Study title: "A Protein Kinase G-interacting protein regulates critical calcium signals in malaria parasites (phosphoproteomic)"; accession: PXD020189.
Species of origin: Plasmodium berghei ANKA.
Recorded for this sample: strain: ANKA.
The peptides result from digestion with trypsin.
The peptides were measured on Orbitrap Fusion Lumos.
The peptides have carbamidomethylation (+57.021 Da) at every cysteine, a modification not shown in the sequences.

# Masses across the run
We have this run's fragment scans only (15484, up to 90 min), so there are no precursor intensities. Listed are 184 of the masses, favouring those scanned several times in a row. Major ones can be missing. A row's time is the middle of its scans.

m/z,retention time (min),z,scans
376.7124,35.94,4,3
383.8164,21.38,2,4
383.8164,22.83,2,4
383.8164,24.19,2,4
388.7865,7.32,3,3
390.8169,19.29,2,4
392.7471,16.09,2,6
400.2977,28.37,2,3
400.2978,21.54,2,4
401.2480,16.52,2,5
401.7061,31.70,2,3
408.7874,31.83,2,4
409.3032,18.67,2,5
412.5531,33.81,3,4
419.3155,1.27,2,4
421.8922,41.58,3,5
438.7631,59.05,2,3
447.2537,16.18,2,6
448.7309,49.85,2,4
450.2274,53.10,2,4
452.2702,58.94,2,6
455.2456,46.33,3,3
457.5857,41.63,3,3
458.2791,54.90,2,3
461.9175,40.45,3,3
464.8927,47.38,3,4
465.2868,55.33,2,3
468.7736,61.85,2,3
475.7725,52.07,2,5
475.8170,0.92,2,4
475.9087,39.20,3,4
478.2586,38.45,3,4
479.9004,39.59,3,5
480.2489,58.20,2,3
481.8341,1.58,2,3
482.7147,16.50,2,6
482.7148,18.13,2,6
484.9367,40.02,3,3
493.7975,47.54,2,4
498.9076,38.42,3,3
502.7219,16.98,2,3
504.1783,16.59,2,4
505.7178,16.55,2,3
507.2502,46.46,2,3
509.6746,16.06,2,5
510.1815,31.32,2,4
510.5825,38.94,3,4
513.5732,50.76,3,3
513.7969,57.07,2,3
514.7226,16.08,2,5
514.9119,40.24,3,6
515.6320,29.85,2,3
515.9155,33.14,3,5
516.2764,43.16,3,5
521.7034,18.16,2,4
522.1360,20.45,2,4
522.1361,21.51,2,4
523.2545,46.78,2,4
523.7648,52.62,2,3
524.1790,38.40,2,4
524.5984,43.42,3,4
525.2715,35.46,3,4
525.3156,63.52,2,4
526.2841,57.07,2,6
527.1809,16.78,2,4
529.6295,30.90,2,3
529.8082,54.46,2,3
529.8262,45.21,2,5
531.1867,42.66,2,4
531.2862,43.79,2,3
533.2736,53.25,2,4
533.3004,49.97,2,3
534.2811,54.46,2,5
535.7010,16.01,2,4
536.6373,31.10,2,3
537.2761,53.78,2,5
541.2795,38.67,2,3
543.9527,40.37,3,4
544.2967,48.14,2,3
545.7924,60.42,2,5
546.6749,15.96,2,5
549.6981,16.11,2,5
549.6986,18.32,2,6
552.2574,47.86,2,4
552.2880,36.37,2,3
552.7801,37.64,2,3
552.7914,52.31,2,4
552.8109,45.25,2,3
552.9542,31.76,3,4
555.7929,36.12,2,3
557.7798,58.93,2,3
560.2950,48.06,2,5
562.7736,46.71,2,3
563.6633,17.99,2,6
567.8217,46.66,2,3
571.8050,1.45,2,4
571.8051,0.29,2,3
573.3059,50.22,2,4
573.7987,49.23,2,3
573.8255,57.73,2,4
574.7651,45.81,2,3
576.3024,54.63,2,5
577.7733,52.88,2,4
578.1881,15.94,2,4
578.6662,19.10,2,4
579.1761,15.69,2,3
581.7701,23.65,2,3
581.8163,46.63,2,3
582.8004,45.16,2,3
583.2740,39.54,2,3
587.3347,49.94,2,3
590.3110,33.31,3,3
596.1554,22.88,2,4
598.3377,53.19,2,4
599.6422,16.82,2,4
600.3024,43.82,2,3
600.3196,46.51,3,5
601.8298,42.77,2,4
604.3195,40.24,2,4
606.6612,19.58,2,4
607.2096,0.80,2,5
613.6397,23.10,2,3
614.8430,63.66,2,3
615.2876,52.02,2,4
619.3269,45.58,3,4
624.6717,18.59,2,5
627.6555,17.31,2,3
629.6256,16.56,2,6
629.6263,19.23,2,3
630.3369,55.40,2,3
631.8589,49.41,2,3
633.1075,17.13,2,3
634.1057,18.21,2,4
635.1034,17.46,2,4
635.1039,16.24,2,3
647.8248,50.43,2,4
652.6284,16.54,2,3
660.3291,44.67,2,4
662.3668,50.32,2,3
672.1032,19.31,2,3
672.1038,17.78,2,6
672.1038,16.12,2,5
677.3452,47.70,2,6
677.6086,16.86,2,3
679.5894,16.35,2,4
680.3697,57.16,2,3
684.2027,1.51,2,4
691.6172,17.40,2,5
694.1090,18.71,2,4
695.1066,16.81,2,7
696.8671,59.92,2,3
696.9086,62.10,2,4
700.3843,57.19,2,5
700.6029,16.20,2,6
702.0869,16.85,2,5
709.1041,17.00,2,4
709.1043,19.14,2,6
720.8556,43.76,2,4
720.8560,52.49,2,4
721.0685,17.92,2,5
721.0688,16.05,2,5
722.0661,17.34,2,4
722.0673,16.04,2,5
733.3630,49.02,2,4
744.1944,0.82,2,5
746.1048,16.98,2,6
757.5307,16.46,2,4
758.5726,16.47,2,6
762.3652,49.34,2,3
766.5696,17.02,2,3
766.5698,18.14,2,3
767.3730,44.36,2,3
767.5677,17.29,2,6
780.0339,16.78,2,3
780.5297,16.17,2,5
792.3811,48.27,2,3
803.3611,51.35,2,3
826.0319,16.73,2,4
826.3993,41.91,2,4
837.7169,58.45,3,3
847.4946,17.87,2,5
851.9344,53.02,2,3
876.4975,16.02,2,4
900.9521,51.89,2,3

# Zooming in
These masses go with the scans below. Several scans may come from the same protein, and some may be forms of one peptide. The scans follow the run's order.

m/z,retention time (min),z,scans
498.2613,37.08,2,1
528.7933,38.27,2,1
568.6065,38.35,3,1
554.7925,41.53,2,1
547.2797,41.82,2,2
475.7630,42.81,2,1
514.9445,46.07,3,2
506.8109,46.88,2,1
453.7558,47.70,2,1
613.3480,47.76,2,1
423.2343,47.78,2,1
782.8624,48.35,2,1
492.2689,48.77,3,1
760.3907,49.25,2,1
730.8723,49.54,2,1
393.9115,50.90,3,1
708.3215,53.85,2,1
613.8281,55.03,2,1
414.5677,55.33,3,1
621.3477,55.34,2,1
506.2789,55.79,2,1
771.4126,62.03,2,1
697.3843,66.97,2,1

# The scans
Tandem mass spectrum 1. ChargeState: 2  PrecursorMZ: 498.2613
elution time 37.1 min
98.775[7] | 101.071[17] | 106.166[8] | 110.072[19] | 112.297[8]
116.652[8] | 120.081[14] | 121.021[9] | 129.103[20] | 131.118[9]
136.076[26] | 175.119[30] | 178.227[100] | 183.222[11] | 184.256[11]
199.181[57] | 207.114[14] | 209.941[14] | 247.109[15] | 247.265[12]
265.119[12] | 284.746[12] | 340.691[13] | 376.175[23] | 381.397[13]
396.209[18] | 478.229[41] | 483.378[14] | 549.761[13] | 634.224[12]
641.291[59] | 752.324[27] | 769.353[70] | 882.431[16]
Assignment: LLQYSTDR 0.99
Source protein: Karyopherin beta, putative (PBANKA_1238800, A0A509ANR0)
Fragment assignments: 101.07 = immonium Q, 136.08 = immonium Y, 175.12 = y1, 199.18 = a2, 376.18 = y6-H2O(2+), 478.23 = y4, 641.29 = y5, 752.32 = y6-NH3, 769.35 = y6, 882.43 = y7

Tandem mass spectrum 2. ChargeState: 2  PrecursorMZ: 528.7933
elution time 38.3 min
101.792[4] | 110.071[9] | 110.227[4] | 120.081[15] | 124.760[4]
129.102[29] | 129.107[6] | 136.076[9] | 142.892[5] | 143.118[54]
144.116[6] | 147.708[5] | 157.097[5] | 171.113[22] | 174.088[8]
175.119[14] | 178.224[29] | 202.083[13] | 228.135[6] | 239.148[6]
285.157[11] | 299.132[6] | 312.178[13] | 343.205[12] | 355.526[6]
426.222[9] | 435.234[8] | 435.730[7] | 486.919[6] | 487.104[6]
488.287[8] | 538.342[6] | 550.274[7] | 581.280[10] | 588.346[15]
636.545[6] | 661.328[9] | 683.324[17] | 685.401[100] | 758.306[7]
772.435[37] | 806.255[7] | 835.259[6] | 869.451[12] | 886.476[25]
Assignment: GLNSPSVQVR 0.99
Source protein: Karyopherin beta, putative (PBANKA_1238800, A0A509ANR0)
Fragment assignments: 143.12 = a2, 171.11 = b2, 174.09 = internal NS-CO, 175.12 = y1, 202.08 = internal NS, 228.14 = internal LN, 285.16 = b3, 343.21 = y6(2+), 435.23 = y8-NH3(2+), 588.35 = y5, 685.40 = y6, 772.44 = y7, 869.45 = y8-NH3, 886.48 = y8

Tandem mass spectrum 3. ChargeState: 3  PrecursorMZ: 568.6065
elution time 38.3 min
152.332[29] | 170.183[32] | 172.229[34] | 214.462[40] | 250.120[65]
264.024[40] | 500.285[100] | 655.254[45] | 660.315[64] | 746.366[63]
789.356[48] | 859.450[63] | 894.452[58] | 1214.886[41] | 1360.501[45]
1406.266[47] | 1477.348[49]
Assignment: IRTECENTLNYYK 0.65
Source protein: Karyopherin beta, putative (PBANKA_1238800, A0A509ANR0), if the peptide is right
Fragment assignments: 500.29 = b4, 660.32 = b5, 789.36 = b6

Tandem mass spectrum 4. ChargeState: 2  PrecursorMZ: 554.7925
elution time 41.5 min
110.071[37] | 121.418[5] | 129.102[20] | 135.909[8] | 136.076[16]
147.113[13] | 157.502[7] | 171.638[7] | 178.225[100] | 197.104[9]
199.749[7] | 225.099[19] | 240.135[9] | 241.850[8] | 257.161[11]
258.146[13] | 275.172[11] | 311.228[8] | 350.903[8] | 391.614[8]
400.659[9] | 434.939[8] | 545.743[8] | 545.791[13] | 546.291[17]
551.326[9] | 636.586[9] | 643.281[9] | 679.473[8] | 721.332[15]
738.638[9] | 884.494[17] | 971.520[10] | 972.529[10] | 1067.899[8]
Assignment: HSFSVYIQK 0.99
Source protein: Gamma-tubulin complex component, putative (PBANKA_1307500, A0A509AN70)
Fragment assignments: 110.07 = immonium H, 129.10 = y1-H2O, 136.08 = immonium Y, 147.11 = y1, 197.10 = a2, 225.10 = b2, 257.16 = y2-H2O, 258.15 = y2-NH3, 275.17 = y2, 545.79 = parent-H2O(2+), 546.29 = parent-H2O(2+) 13C, 551.33 = y4, 721.33 = b6, 884.49 = y7, 971.52 = y8, 972.53 = y8 13C

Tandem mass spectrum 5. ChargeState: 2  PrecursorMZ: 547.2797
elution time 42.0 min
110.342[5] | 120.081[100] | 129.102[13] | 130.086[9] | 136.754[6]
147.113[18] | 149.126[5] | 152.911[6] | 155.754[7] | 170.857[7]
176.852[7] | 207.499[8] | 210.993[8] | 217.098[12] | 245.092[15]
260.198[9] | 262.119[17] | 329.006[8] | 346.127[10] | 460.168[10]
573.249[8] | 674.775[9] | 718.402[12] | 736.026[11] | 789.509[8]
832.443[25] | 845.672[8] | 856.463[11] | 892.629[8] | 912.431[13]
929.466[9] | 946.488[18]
Assignment: FNNSEELIK 0.99
Source protein: Karyopherin beta, putative (PBANKA_1238800, A0A509ANR0)
Fragment assignments: 120.08 = immonium F, 129.10 = y1-H2O, 130.09 = y1-NH3, 147.11 = y1, 245.09 = b2-NH3, 260.20 = y2, 262.12 = b2, 346.13 = internal SEE, 460.17 = internal NSEE, 718.40 = y6, 832.44 = y7, 929.47 = y8-NH3, 946.49 = y8

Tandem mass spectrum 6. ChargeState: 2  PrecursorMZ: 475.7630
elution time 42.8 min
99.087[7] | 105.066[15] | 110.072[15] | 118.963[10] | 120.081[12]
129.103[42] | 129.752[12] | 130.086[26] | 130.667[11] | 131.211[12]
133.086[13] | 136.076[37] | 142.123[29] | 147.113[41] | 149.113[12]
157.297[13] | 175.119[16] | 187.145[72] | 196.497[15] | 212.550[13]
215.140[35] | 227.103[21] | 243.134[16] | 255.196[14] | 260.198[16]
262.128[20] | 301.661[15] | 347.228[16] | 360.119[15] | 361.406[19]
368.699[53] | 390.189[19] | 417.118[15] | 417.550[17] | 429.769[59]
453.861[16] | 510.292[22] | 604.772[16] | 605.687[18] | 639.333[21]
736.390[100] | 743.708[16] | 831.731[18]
Assignment: LTPEYSLK 0.99
Source protein: Tudor staphylococcal nuclease, putative (PBANKA_0912300, A0A509ALU8)
Fragment assignments: 129.10 = y1-H2O, 130.09 = y1-NH3, 136.08 = immonium Y, 147.11 = y1, 187.15 = a2, 215.14 = b2, 227.10 = internal PE, 260.20 = y2, 347.23 = y3, 368.70 = y6(2+), 510.29 = y4, 639.33 = y5, 736.39 = y6

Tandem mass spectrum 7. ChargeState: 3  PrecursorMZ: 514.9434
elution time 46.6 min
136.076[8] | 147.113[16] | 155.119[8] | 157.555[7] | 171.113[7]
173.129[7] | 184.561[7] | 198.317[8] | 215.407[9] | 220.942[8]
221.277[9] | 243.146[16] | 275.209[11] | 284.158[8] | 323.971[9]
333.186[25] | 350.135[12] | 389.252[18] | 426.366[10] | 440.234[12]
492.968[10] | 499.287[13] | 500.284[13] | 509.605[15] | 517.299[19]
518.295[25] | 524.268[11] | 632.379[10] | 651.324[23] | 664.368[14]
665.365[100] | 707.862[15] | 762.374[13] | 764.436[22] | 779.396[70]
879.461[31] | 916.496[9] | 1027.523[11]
Assignment: KLSTSFDVFENKK 0.99
Source protein: CLP1 P-loop domain-containing protein, putative (PBANKA_0401700, A0A509AHZ6)
Fragment assignments: 147.11 = y1, 243.15 = internal NK, 275.21 = y2, 333.19 = y5(2+), 350.14 = internal SFD, 389.25 = y3, 440.23 = y7(2+), 499.29 = b5-H2O, 500.28 = y4-H2O, 517.30 = b5, 518.30 = y4, 651.32 = y11(2+), 664.37 = b6, 665.37 = y5, 707.86 = y12(2+), 762.37 = b7-NH3, 764.44 = y6, 779.40 = b7, 879.46 = y7

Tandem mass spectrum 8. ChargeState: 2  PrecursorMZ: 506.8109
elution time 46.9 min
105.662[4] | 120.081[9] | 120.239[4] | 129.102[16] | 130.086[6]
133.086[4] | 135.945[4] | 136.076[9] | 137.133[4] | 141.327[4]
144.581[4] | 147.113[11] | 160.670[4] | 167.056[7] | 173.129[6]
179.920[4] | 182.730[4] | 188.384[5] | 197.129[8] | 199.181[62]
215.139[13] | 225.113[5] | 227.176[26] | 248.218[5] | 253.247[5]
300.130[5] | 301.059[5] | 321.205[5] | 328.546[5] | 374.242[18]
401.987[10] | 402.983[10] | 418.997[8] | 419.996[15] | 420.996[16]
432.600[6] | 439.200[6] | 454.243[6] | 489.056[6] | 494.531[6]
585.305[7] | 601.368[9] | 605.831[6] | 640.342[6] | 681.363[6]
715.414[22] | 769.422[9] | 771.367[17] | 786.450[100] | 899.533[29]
Assignment: ILANNINLK 0.99
Source protein: Gamma-tubulin complex component, putative (PBANKA_1307500, A0A509AN70)
Fragment assignments: 129.10 = y1-H2O, 130.09 = y1-NH3, 147.11 = y1, 199.18 = a2, 227.18 = b2, 300.13 = internal ANN, 374.24 = y3, 601.37 = y5, 715.41 = y6, 769.42 = y7-NH3, 786.45 = y7, 899.53 = y8

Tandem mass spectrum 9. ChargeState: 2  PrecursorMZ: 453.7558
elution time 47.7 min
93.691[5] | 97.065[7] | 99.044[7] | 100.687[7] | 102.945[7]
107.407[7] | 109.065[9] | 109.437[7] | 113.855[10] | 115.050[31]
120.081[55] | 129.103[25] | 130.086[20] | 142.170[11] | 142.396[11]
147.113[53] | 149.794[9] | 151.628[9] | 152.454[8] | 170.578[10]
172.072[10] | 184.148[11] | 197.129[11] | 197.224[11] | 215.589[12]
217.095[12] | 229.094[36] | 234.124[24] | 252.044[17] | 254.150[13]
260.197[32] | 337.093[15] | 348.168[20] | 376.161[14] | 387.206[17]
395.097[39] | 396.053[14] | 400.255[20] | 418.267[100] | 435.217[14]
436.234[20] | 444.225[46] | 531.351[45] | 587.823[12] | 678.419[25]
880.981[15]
Assignment: GGNFIGTLK 0.99
Source protein: Tudor staphylococcal nuclease, putative (PBANKA_0912300, A0A509ALU8)
Fragment assignments: 115.05 = b2, 120.08 = immonium F, 129.10 = y1-H2O, 130.09 = y1-NH3, 147.11 = y1, 172.07 = internal GN, 229.09 = b3, 260.20 = y2, 348.17 = a4, 376.16 = b4, 400.26 = y4-H2O, 418.27 = y4, 531.35 = y5, 678.42 = y6

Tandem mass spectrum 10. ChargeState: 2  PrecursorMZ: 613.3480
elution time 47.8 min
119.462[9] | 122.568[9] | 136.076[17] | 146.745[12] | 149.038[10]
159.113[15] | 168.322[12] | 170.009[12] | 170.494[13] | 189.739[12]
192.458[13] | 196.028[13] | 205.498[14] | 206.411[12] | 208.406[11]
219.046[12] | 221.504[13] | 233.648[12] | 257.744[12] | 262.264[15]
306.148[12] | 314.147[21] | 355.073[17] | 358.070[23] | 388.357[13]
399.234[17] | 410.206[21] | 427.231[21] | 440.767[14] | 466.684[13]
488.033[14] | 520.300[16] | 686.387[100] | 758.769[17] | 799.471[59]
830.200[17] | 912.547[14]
Assignment: AGANILPNNTLK 0.90
Source protein: Karyopherin beta, putative (PBANKA_1238800, A0A509ANR0)
Fragment assignments: 314.15 = b4, 399.23 = a5, 410.21 = b5-NH3, 427.23 = b5, 686.39 = y6, 799.47 = y7, 912.55 = y8

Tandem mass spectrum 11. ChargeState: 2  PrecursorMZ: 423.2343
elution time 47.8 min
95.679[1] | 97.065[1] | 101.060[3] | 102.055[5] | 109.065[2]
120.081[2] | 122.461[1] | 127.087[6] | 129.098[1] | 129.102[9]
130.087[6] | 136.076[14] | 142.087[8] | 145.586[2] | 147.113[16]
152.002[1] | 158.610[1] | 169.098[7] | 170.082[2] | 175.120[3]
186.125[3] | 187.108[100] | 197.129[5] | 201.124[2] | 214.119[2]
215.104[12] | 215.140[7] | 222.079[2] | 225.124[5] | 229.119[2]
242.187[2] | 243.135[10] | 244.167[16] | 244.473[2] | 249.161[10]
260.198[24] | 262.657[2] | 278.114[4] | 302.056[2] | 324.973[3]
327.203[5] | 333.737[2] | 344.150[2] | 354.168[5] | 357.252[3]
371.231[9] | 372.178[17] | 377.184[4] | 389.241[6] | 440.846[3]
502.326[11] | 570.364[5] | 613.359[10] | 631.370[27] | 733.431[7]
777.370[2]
Assignment: DVEIEIK 0.85
Source protein: Tudor staphylococcal nuclease, putative (PBANKA_0912300, A0A509ALU8)
Fragment assignments: 102.06 = immonium E, 129.10 = y1-H2O, 130.09 = y1-NH3, 147.11 = y1, 187.11 = a2, 201.12 = internal VE-CO, 215.10 = b2, 215.14 = internal EI-CO, 225.12 = internal EI-H2O, 229.12 = internal VE, 242.19 = y2-H2O, 243.14 = internal EI, 260.20 = y2, 344.15 = b3, 354.17 = internal EIE-H2O, 371.23 = y3-H2O, 372.18 = internal EIE, 389.24 = y3, 502.33 = y4, 613.36 = y5-H2O, 631.37 = y5

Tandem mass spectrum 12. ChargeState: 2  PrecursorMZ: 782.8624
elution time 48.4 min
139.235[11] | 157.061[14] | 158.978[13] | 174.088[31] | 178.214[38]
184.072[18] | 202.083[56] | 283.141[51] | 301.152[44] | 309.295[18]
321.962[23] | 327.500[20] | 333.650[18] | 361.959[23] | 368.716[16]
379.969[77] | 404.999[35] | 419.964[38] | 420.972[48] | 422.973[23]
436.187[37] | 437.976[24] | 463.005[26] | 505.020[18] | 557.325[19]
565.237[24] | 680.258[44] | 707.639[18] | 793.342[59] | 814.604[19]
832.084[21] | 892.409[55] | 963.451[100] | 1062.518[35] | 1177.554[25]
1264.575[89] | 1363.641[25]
Assignment: NSVSDVAVLDECEK 0.99
Source protein: Karyopherin beta, putative (PBANKA_1238800, A0A509ANR0)
Fragment assignments: 174.09 = a2, 184.07 = b2-H2O, 202.08 = b2, 283.14 = b3-H2O, 301.15 = b3, 436.19 = y3, 565.24 = y4, 680.26 = y5, 793.34 = y6, 892.41 = y7, 963.45 = y8, 1062.52 = y9, 1177.55 = y10, 1264.58 = y11, 1363.64 = y12

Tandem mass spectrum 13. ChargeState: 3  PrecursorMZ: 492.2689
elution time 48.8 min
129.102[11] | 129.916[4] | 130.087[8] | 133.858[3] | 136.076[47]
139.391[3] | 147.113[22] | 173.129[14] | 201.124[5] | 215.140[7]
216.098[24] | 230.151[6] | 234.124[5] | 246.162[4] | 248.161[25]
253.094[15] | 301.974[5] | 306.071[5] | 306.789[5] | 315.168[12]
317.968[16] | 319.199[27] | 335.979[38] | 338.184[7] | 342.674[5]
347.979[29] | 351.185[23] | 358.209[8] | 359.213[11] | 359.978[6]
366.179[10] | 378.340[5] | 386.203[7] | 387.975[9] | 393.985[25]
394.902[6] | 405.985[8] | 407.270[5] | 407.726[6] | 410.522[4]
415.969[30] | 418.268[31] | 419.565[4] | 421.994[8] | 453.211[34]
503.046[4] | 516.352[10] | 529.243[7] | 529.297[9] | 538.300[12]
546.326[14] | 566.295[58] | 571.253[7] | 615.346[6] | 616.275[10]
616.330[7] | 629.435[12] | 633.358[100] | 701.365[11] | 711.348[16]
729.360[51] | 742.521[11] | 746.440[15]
Assignment: SIHDLYISQVATK 0.99
Source protein: Gamma-tubulin complex component, putative (PBANKA_1307500, A0A509AN70)
Fragment assignments: 129.10 = y1-H2O, 130.09 = y1-NH3, 136.08 = immonium Y, 147.11 = y1, 173.13 = a2, 201.12 = b2, 216.10 = internal SQ, 230.15 = y2-H2O, 248.16 = y2, 253.09 = internal HD, 315.17 = internal SQV, 319.20 = y3, 338.18 = b3, 366.18 = internal IHD, 386.20 = internal SQVA, 418.27 = y4, 453.21 = b4, 529.24 = internal HDLY, 529.30 = y5-NH3, 538.30 = a5, 546.33 = y5, 566.30 = b5, 615.35 = y6-H2O, 616.33 = y6-NH3, 633.36 = y6, 701.37 = a6, 711.35 = b6-H2O, 729.36 = b6, 746.44 = y7

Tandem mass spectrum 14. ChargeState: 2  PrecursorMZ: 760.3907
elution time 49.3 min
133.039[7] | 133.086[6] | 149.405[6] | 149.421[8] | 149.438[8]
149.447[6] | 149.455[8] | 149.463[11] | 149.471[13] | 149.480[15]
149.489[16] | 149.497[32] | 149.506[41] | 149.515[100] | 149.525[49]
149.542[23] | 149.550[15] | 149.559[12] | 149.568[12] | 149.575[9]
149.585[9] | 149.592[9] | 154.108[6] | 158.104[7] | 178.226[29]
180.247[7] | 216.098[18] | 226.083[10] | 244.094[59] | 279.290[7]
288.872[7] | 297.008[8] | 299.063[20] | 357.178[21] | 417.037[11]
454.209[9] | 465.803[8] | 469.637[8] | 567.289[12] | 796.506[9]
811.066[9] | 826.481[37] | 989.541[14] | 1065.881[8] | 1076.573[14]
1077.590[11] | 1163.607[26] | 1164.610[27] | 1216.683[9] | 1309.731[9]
Assignment: NEISSYPQNNILK 0.90
Source protein: Gamma-tubulin complex component, putative (PBANKA_1307500, A0A509AN70)
Fragment assignments: 216.10 = a2, 226.08 = b2-H2O, 244.09 = b2, 357.18 = b3, 454.21 = internal PQNN, 567.29 = internal PQNNI, 826.48 = y7, 989.54 = y8, 1076.57 = y9, 1163.61 = y10, 1164.61 = y10 13C

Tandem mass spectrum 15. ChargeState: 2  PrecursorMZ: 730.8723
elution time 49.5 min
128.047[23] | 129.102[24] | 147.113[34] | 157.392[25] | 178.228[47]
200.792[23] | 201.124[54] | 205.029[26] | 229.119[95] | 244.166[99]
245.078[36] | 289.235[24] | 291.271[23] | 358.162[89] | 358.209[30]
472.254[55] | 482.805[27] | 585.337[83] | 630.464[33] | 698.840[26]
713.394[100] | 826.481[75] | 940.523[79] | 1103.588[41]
Assignment: LDEYNLQINNPK 0.99
Source protein: Gamma-tubulin complex component, putative (PBANKA_1307500, A0A509AN70)
Fragment assignments: 129.10 = y1-H2O, 147.11 = y1, 201.12 = a2, 229.12 = b2, 244.17 = y2, 245.08 = internal DE, 358.16 = b3, 358.21 = y3, 472.25 = y4, 585.34 = y5, 713.39 = y6, 826.48 = y7, 940.52 = y8, 1103.59 = y9

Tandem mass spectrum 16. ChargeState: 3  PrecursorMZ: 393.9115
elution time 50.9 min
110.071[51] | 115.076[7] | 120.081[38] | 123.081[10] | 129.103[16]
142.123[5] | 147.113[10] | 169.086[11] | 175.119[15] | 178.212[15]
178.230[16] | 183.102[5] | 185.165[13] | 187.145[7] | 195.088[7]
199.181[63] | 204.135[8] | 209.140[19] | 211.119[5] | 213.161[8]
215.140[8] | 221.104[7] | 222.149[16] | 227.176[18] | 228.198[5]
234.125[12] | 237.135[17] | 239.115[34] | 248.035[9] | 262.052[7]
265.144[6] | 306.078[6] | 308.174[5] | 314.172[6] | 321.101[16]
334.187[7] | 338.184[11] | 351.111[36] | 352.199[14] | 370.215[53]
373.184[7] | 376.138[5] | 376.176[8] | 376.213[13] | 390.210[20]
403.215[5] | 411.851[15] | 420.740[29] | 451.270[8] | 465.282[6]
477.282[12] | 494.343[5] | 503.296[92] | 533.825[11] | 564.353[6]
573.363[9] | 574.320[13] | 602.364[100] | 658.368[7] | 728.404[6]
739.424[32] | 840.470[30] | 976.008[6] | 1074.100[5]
Assignment: ILLTHVLTNR 0.99
Source protein: RING zinc finger protein, putative (PBANKA_0212700, A0A509ABR5)
Fragment assignments: 110.07 = immonium H, 175.12 = y1, 185.17 = internal VL-CO, 187.15 = internal LT-CO, 199.18 = a2, 209.14 = internal HV-CO, 211.12 = internal TH-CO, 213.16 = internal VL, 215.14 = internal LT, 221.10 = internal TH-H2O, 227.18 = b2, 237.14 = internal HV, 239.12 = internal TH, 334.19 = internal LTH-H2O, 338.18 = internal THV, 352.20 = internal LTH, 370.22 = y6(2+), 373.18 = y3-NH3, 390.21 = y3, 420.74 = y7(2+), 451.27 = internal LTHV, 465.28 = internal LLTH, 477.28 = y8(2+), 503.30 = y4, 533.83 = y9(2+), 602.36 = y5, 739.42 = y6, 840.47 = y7

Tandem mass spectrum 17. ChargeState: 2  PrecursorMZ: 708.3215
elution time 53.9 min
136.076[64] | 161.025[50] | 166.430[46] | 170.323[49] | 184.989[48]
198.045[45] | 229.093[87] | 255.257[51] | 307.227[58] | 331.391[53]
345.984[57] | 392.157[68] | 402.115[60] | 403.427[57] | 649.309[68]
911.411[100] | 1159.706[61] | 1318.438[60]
Assignment: NNYLFDNCISR 0.90
Source protein: RING zinc finger protein, putative (PBANKA_0212700, A0A509ABR5)
Fragment assignments: 136.08 = immonium Y, 229.09 = b2, 392.16 = b3, 649.31 = y5, 911.41 = y7

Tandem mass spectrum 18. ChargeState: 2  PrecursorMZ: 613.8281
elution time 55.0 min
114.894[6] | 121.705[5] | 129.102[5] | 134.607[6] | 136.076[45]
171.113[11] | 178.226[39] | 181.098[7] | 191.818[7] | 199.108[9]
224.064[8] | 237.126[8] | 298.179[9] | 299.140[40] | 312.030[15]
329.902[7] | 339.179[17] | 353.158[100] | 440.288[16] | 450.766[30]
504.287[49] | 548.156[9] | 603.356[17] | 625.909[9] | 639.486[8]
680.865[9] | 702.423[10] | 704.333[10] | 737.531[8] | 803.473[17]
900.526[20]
Assignment: YYPTVVPLM(ox)K 0.99
Source protein: Karyopherin beta, putative (PBANKA_1238800, A0A509ANR0)
Fragment assignments: 129.10 = y1-H2O, 136.08 = immonium Y, 171.11 = internal PT-CO, 181.10 = internal PT-H2O, 199.11 = internal PT, 298.18 = internal PTV, 299.14 = a2, 440.29 = y4-CH4SO, 450.77 = y8(2+), 504.29 = y4, 603.36 = y5, 702.42 = y6, 803.47 = y7, 900.53 = y8

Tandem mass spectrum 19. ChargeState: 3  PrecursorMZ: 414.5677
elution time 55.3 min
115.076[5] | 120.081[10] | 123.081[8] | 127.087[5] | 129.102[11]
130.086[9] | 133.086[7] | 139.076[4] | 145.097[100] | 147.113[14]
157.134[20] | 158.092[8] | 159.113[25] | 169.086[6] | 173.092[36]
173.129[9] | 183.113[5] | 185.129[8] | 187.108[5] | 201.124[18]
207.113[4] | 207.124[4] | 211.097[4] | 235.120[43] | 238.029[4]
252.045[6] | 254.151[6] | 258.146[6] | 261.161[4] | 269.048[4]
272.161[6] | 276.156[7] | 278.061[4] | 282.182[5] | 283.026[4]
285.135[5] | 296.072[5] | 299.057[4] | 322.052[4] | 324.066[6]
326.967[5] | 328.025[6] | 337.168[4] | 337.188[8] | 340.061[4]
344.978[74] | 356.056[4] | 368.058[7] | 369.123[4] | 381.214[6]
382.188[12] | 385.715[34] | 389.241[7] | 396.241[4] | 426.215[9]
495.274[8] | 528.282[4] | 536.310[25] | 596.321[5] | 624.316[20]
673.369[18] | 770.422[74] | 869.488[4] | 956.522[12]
Assignment: TALSVPHFLEK 0.99
Source protein: Karyopherin beta, putative (PBANKA_1238800, A0A509ANR0)
Fragment assignments: 120.08 = immonium F, 129.10 = y1-H2O, 130.09 = y1-NH3, 145.10 = a2, 147.11 = y1, 157.13 = internal AL-CO, 159.11 = internal SV-CO, 173.09 = b2, 173.13 = internal LS-CO, 183.11 = internal LS-H2O, 185.13 = internal AL, 187.11 = internal SV, 201.12 = internal LS, 207.12 = internal PH-CO, 235.12 = internal PH, 254.15 = internal ALS-H2O, 258.15 = y2-H2O, 261.16 = internal FL, 272.16 = internal ALS, 276.16 = y2, 285.14 = internal HF, 337.19 = y5(2+), 382.19 = internal PHF, 385.72 = y6(2+), 389.24 = y3, 495.27 = internal PHFL, 536.31 = y4, 624.32 = internal PHFLE, 673.37 = y5, 770.42 = y6, 869.49 = y7, 956.52 = y8

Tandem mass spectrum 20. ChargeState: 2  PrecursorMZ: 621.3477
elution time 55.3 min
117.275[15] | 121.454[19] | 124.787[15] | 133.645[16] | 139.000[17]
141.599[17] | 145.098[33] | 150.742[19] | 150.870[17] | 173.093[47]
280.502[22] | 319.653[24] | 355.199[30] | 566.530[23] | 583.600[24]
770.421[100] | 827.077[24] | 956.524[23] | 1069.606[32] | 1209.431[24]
The same neutral mass as scan 19, at another charge and at about the same time. Recurring here: scan 19's b2, y6 and y8.
Assignment: TALSVPHFLEK 0.90
Source protein: Karyopherin beta, putative (PBANKA_1238800, A0A509ANR0)
Fragment assignments: 145.10 = a2, 173.09 = b2, 355.20 = b4-H2O, 770.42 = y6, 956.52 = y8, 1069.61 = y9

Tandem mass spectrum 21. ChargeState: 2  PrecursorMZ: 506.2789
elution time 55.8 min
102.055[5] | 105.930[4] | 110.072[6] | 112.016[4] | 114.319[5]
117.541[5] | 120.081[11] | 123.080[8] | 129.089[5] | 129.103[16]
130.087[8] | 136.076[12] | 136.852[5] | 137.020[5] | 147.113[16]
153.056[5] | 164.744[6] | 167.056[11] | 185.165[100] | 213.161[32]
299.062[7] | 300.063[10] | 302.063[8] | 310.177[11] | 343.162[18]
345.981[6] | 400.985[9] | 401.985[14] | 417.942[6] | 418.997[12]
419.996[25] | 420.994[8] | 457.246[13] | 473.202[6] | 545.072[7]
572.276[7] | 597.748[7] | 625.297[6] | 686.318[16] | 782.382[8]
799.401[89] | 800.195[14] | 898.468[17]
Assignment: IVLNDFYK 0.99
Source protein: Gamma-tubulin complex component, putative (PBANKA_1307500, A0A509AN70)
Fragment assignments: 120.08 = immonium F, 129.10 = y1-H2O, 130.09 = y1-NH3, 136.08 = immonium Y, 147.11 = y1, 185.17 = a2, 213.16 = b2, 310.18 = y2, 343.16 = internal LND, 457.25 = y3, 572.28 = y4, 686.32 = y5, 782.38 = y6-NH3, 799.40 = y6, 898.47 = y7

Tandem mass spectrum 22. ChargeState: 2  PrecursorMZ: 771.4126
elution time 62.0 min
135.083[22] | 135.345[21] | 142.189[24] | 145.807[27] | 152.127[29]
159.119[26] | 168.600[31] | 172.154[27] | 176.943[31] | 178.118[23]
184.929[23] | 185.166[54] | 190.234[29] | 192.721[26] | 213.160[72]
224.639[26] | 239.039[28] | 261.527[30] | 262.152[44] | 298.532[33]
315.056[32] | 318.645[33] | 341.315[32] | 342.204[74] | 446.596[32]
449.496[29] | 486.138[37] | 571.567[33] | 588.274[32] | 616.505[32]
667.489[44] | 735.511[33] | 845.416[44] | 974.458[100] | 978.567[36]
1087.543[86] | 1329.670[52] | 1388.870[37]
Assignment: IVEIIEGLSNPDSR 0.99
Source protein: Karyopherin beta, putative (PBANKA_1238800, A0A509ANR0)
Fragment assignments: 185.17 = a2, 213.16 = b2, 262.15 = y2, 342.20 = b3, 588.27 = y5, 845.42 = y8, 974.46 = y9, 1087.54 = y10, 1329.67 = y12

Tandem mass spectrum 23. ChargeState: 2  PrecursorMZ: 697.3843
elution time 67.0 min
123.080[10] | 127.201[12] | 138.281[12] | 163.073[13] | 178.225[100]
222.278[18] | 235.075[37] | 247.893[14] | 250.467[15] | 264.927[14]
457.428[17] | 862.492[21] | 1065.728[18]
Assignment: SM(ox)LLAILTTSAEK 0.60
Source protein: Karyopherin beta, putative (PBANKA_1238800, A0A509ANR0), if the peptide is right
Fragment assignments: 235.08 = b2, 862.49 = y8

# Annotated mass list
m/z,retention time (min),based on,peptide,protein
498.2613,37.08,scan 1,LLQYSTDR,"Karyopherin beta, putative (A0A509ANR0)"
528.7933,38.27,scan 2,GLNSPSVQVR,"Karyopherin beta, putative (A0A509ANR0)"
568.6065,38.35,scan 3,IRTECENTLNYYK (uncertain),"Karyopherin beta, putative (A0A509ANR0), if the peptide is right"
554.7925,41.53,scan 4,HSFSVYIQK,"Gamma-tubulin complex component, putative (A0A509AN70)"
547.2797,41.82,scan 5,FNNSEELIK,"Karyopherin beta, putative (A0A509ANR0)"
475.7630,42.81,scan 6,LTPEYSLK,"Tudor staphylococcal nuclease, putative (A0A509ALU8)"
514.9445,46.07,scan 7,KLSTSFDVFENKK,"CLP1 P-loop domain-containing protein, putative (A0A509AHZ6)"
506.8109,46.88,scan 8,ILANNINLK,"Gamma-tubulin complex component, putative (A0A509AN70)"
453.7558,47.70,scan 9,GGNFIGTLK,"Tudor staphylococcal nuclease, putative (A0A509ALU8)"
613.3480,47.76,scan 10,AGANILPNNTLK,"Karyopherin beta, putative (A0A509ANR0)"
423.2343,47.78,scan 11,DVEIEIK,"Tudor staphylococcal nuclease, putative (A0A509ALU8)"
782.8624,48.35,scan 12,NSVSDVAVLDECEK,"Karyopherin beta, putative (A0A509ANR0)"
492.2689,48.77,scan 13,SIHDLYISQVATK,"Gamma-tubulin complex component, putative (A0A509AN70)"
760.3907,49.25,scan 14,NEISSYPQNNILK,"Gamma-tubulin complex component, putative (A0A509AN70)"
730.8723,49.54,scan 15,LDEYNLQINNPK,"Gamma-tubulin complex component, putative (A0A509AN70)"
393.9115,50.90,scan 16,ILLTHVLTNR,"RING zinc finger protein, putative (A0A509ABR5)"
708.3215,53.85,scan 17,NNYLFDNCISR,"RING zinc finger protein, putative (A0A509ABR5)"
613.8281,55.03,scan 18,YYPTVVPLM(ox)K,"Karyopherin beta, putative (A0A509ANR0)"
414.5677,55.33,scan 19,TALSVPHFLEK,"Karyopherin beta, putative (A0A509ANR0)"
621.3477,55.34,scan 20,TALSVPHFLEK,"Karyopherin beta, putative (A0A509ANR0)"
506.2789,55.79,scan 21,IVLNDFYK,"Gamma-tubulin complex component, putative (A0A509AN70)"
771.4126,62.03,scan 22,IVEIIEGLSNPDSR,"Karyopherin beta, putative (A0A509ANR0)"
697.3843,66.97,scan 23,SM(ox)LLAILTTSAEK (uncertain),"Karyopherin beta, putative (A0A509ANR0), if the peptide is right"

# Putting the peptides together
- Scans 1, 2, 5, 10, 12, 18, 19, 20 and 22: 8 peptides of Karyopherin beta, putative (PBANKA_1238800, A0A509ANR0). These scans cover residues 4-17, 196-205, 244-257, 321-331, 557-566, 809-820, 829-836 and 1016-1024 of its 1126 residues. Scans 3 and 23 may belong here too.
- Scans 4, 8, 13, 14, 15 and 21: 6 peptides of Gamma-tubulin complex component, putative (PBANKA_1307500, A0A509AN70). These scans cover residues 696-703, 884-892, 972-992, 1311-1323 and 1572-1584 of its 1770 residues.
- Scans 6, 9 and 11: 3 peptides of Tudor staphylococcal nuclease, putative (PBANKA_0912300, A0A509ALU8). These scans cover residues 285-291, 707-715 and 887-894 of its 1013 residues.
- Scans 16 and 17: 2 peptides of RING zinc finger protein, putative (PBANKA_0212700, A0A509ABR5). These scans cover residues 4-14 and 1130-1139 of its 1761 residues.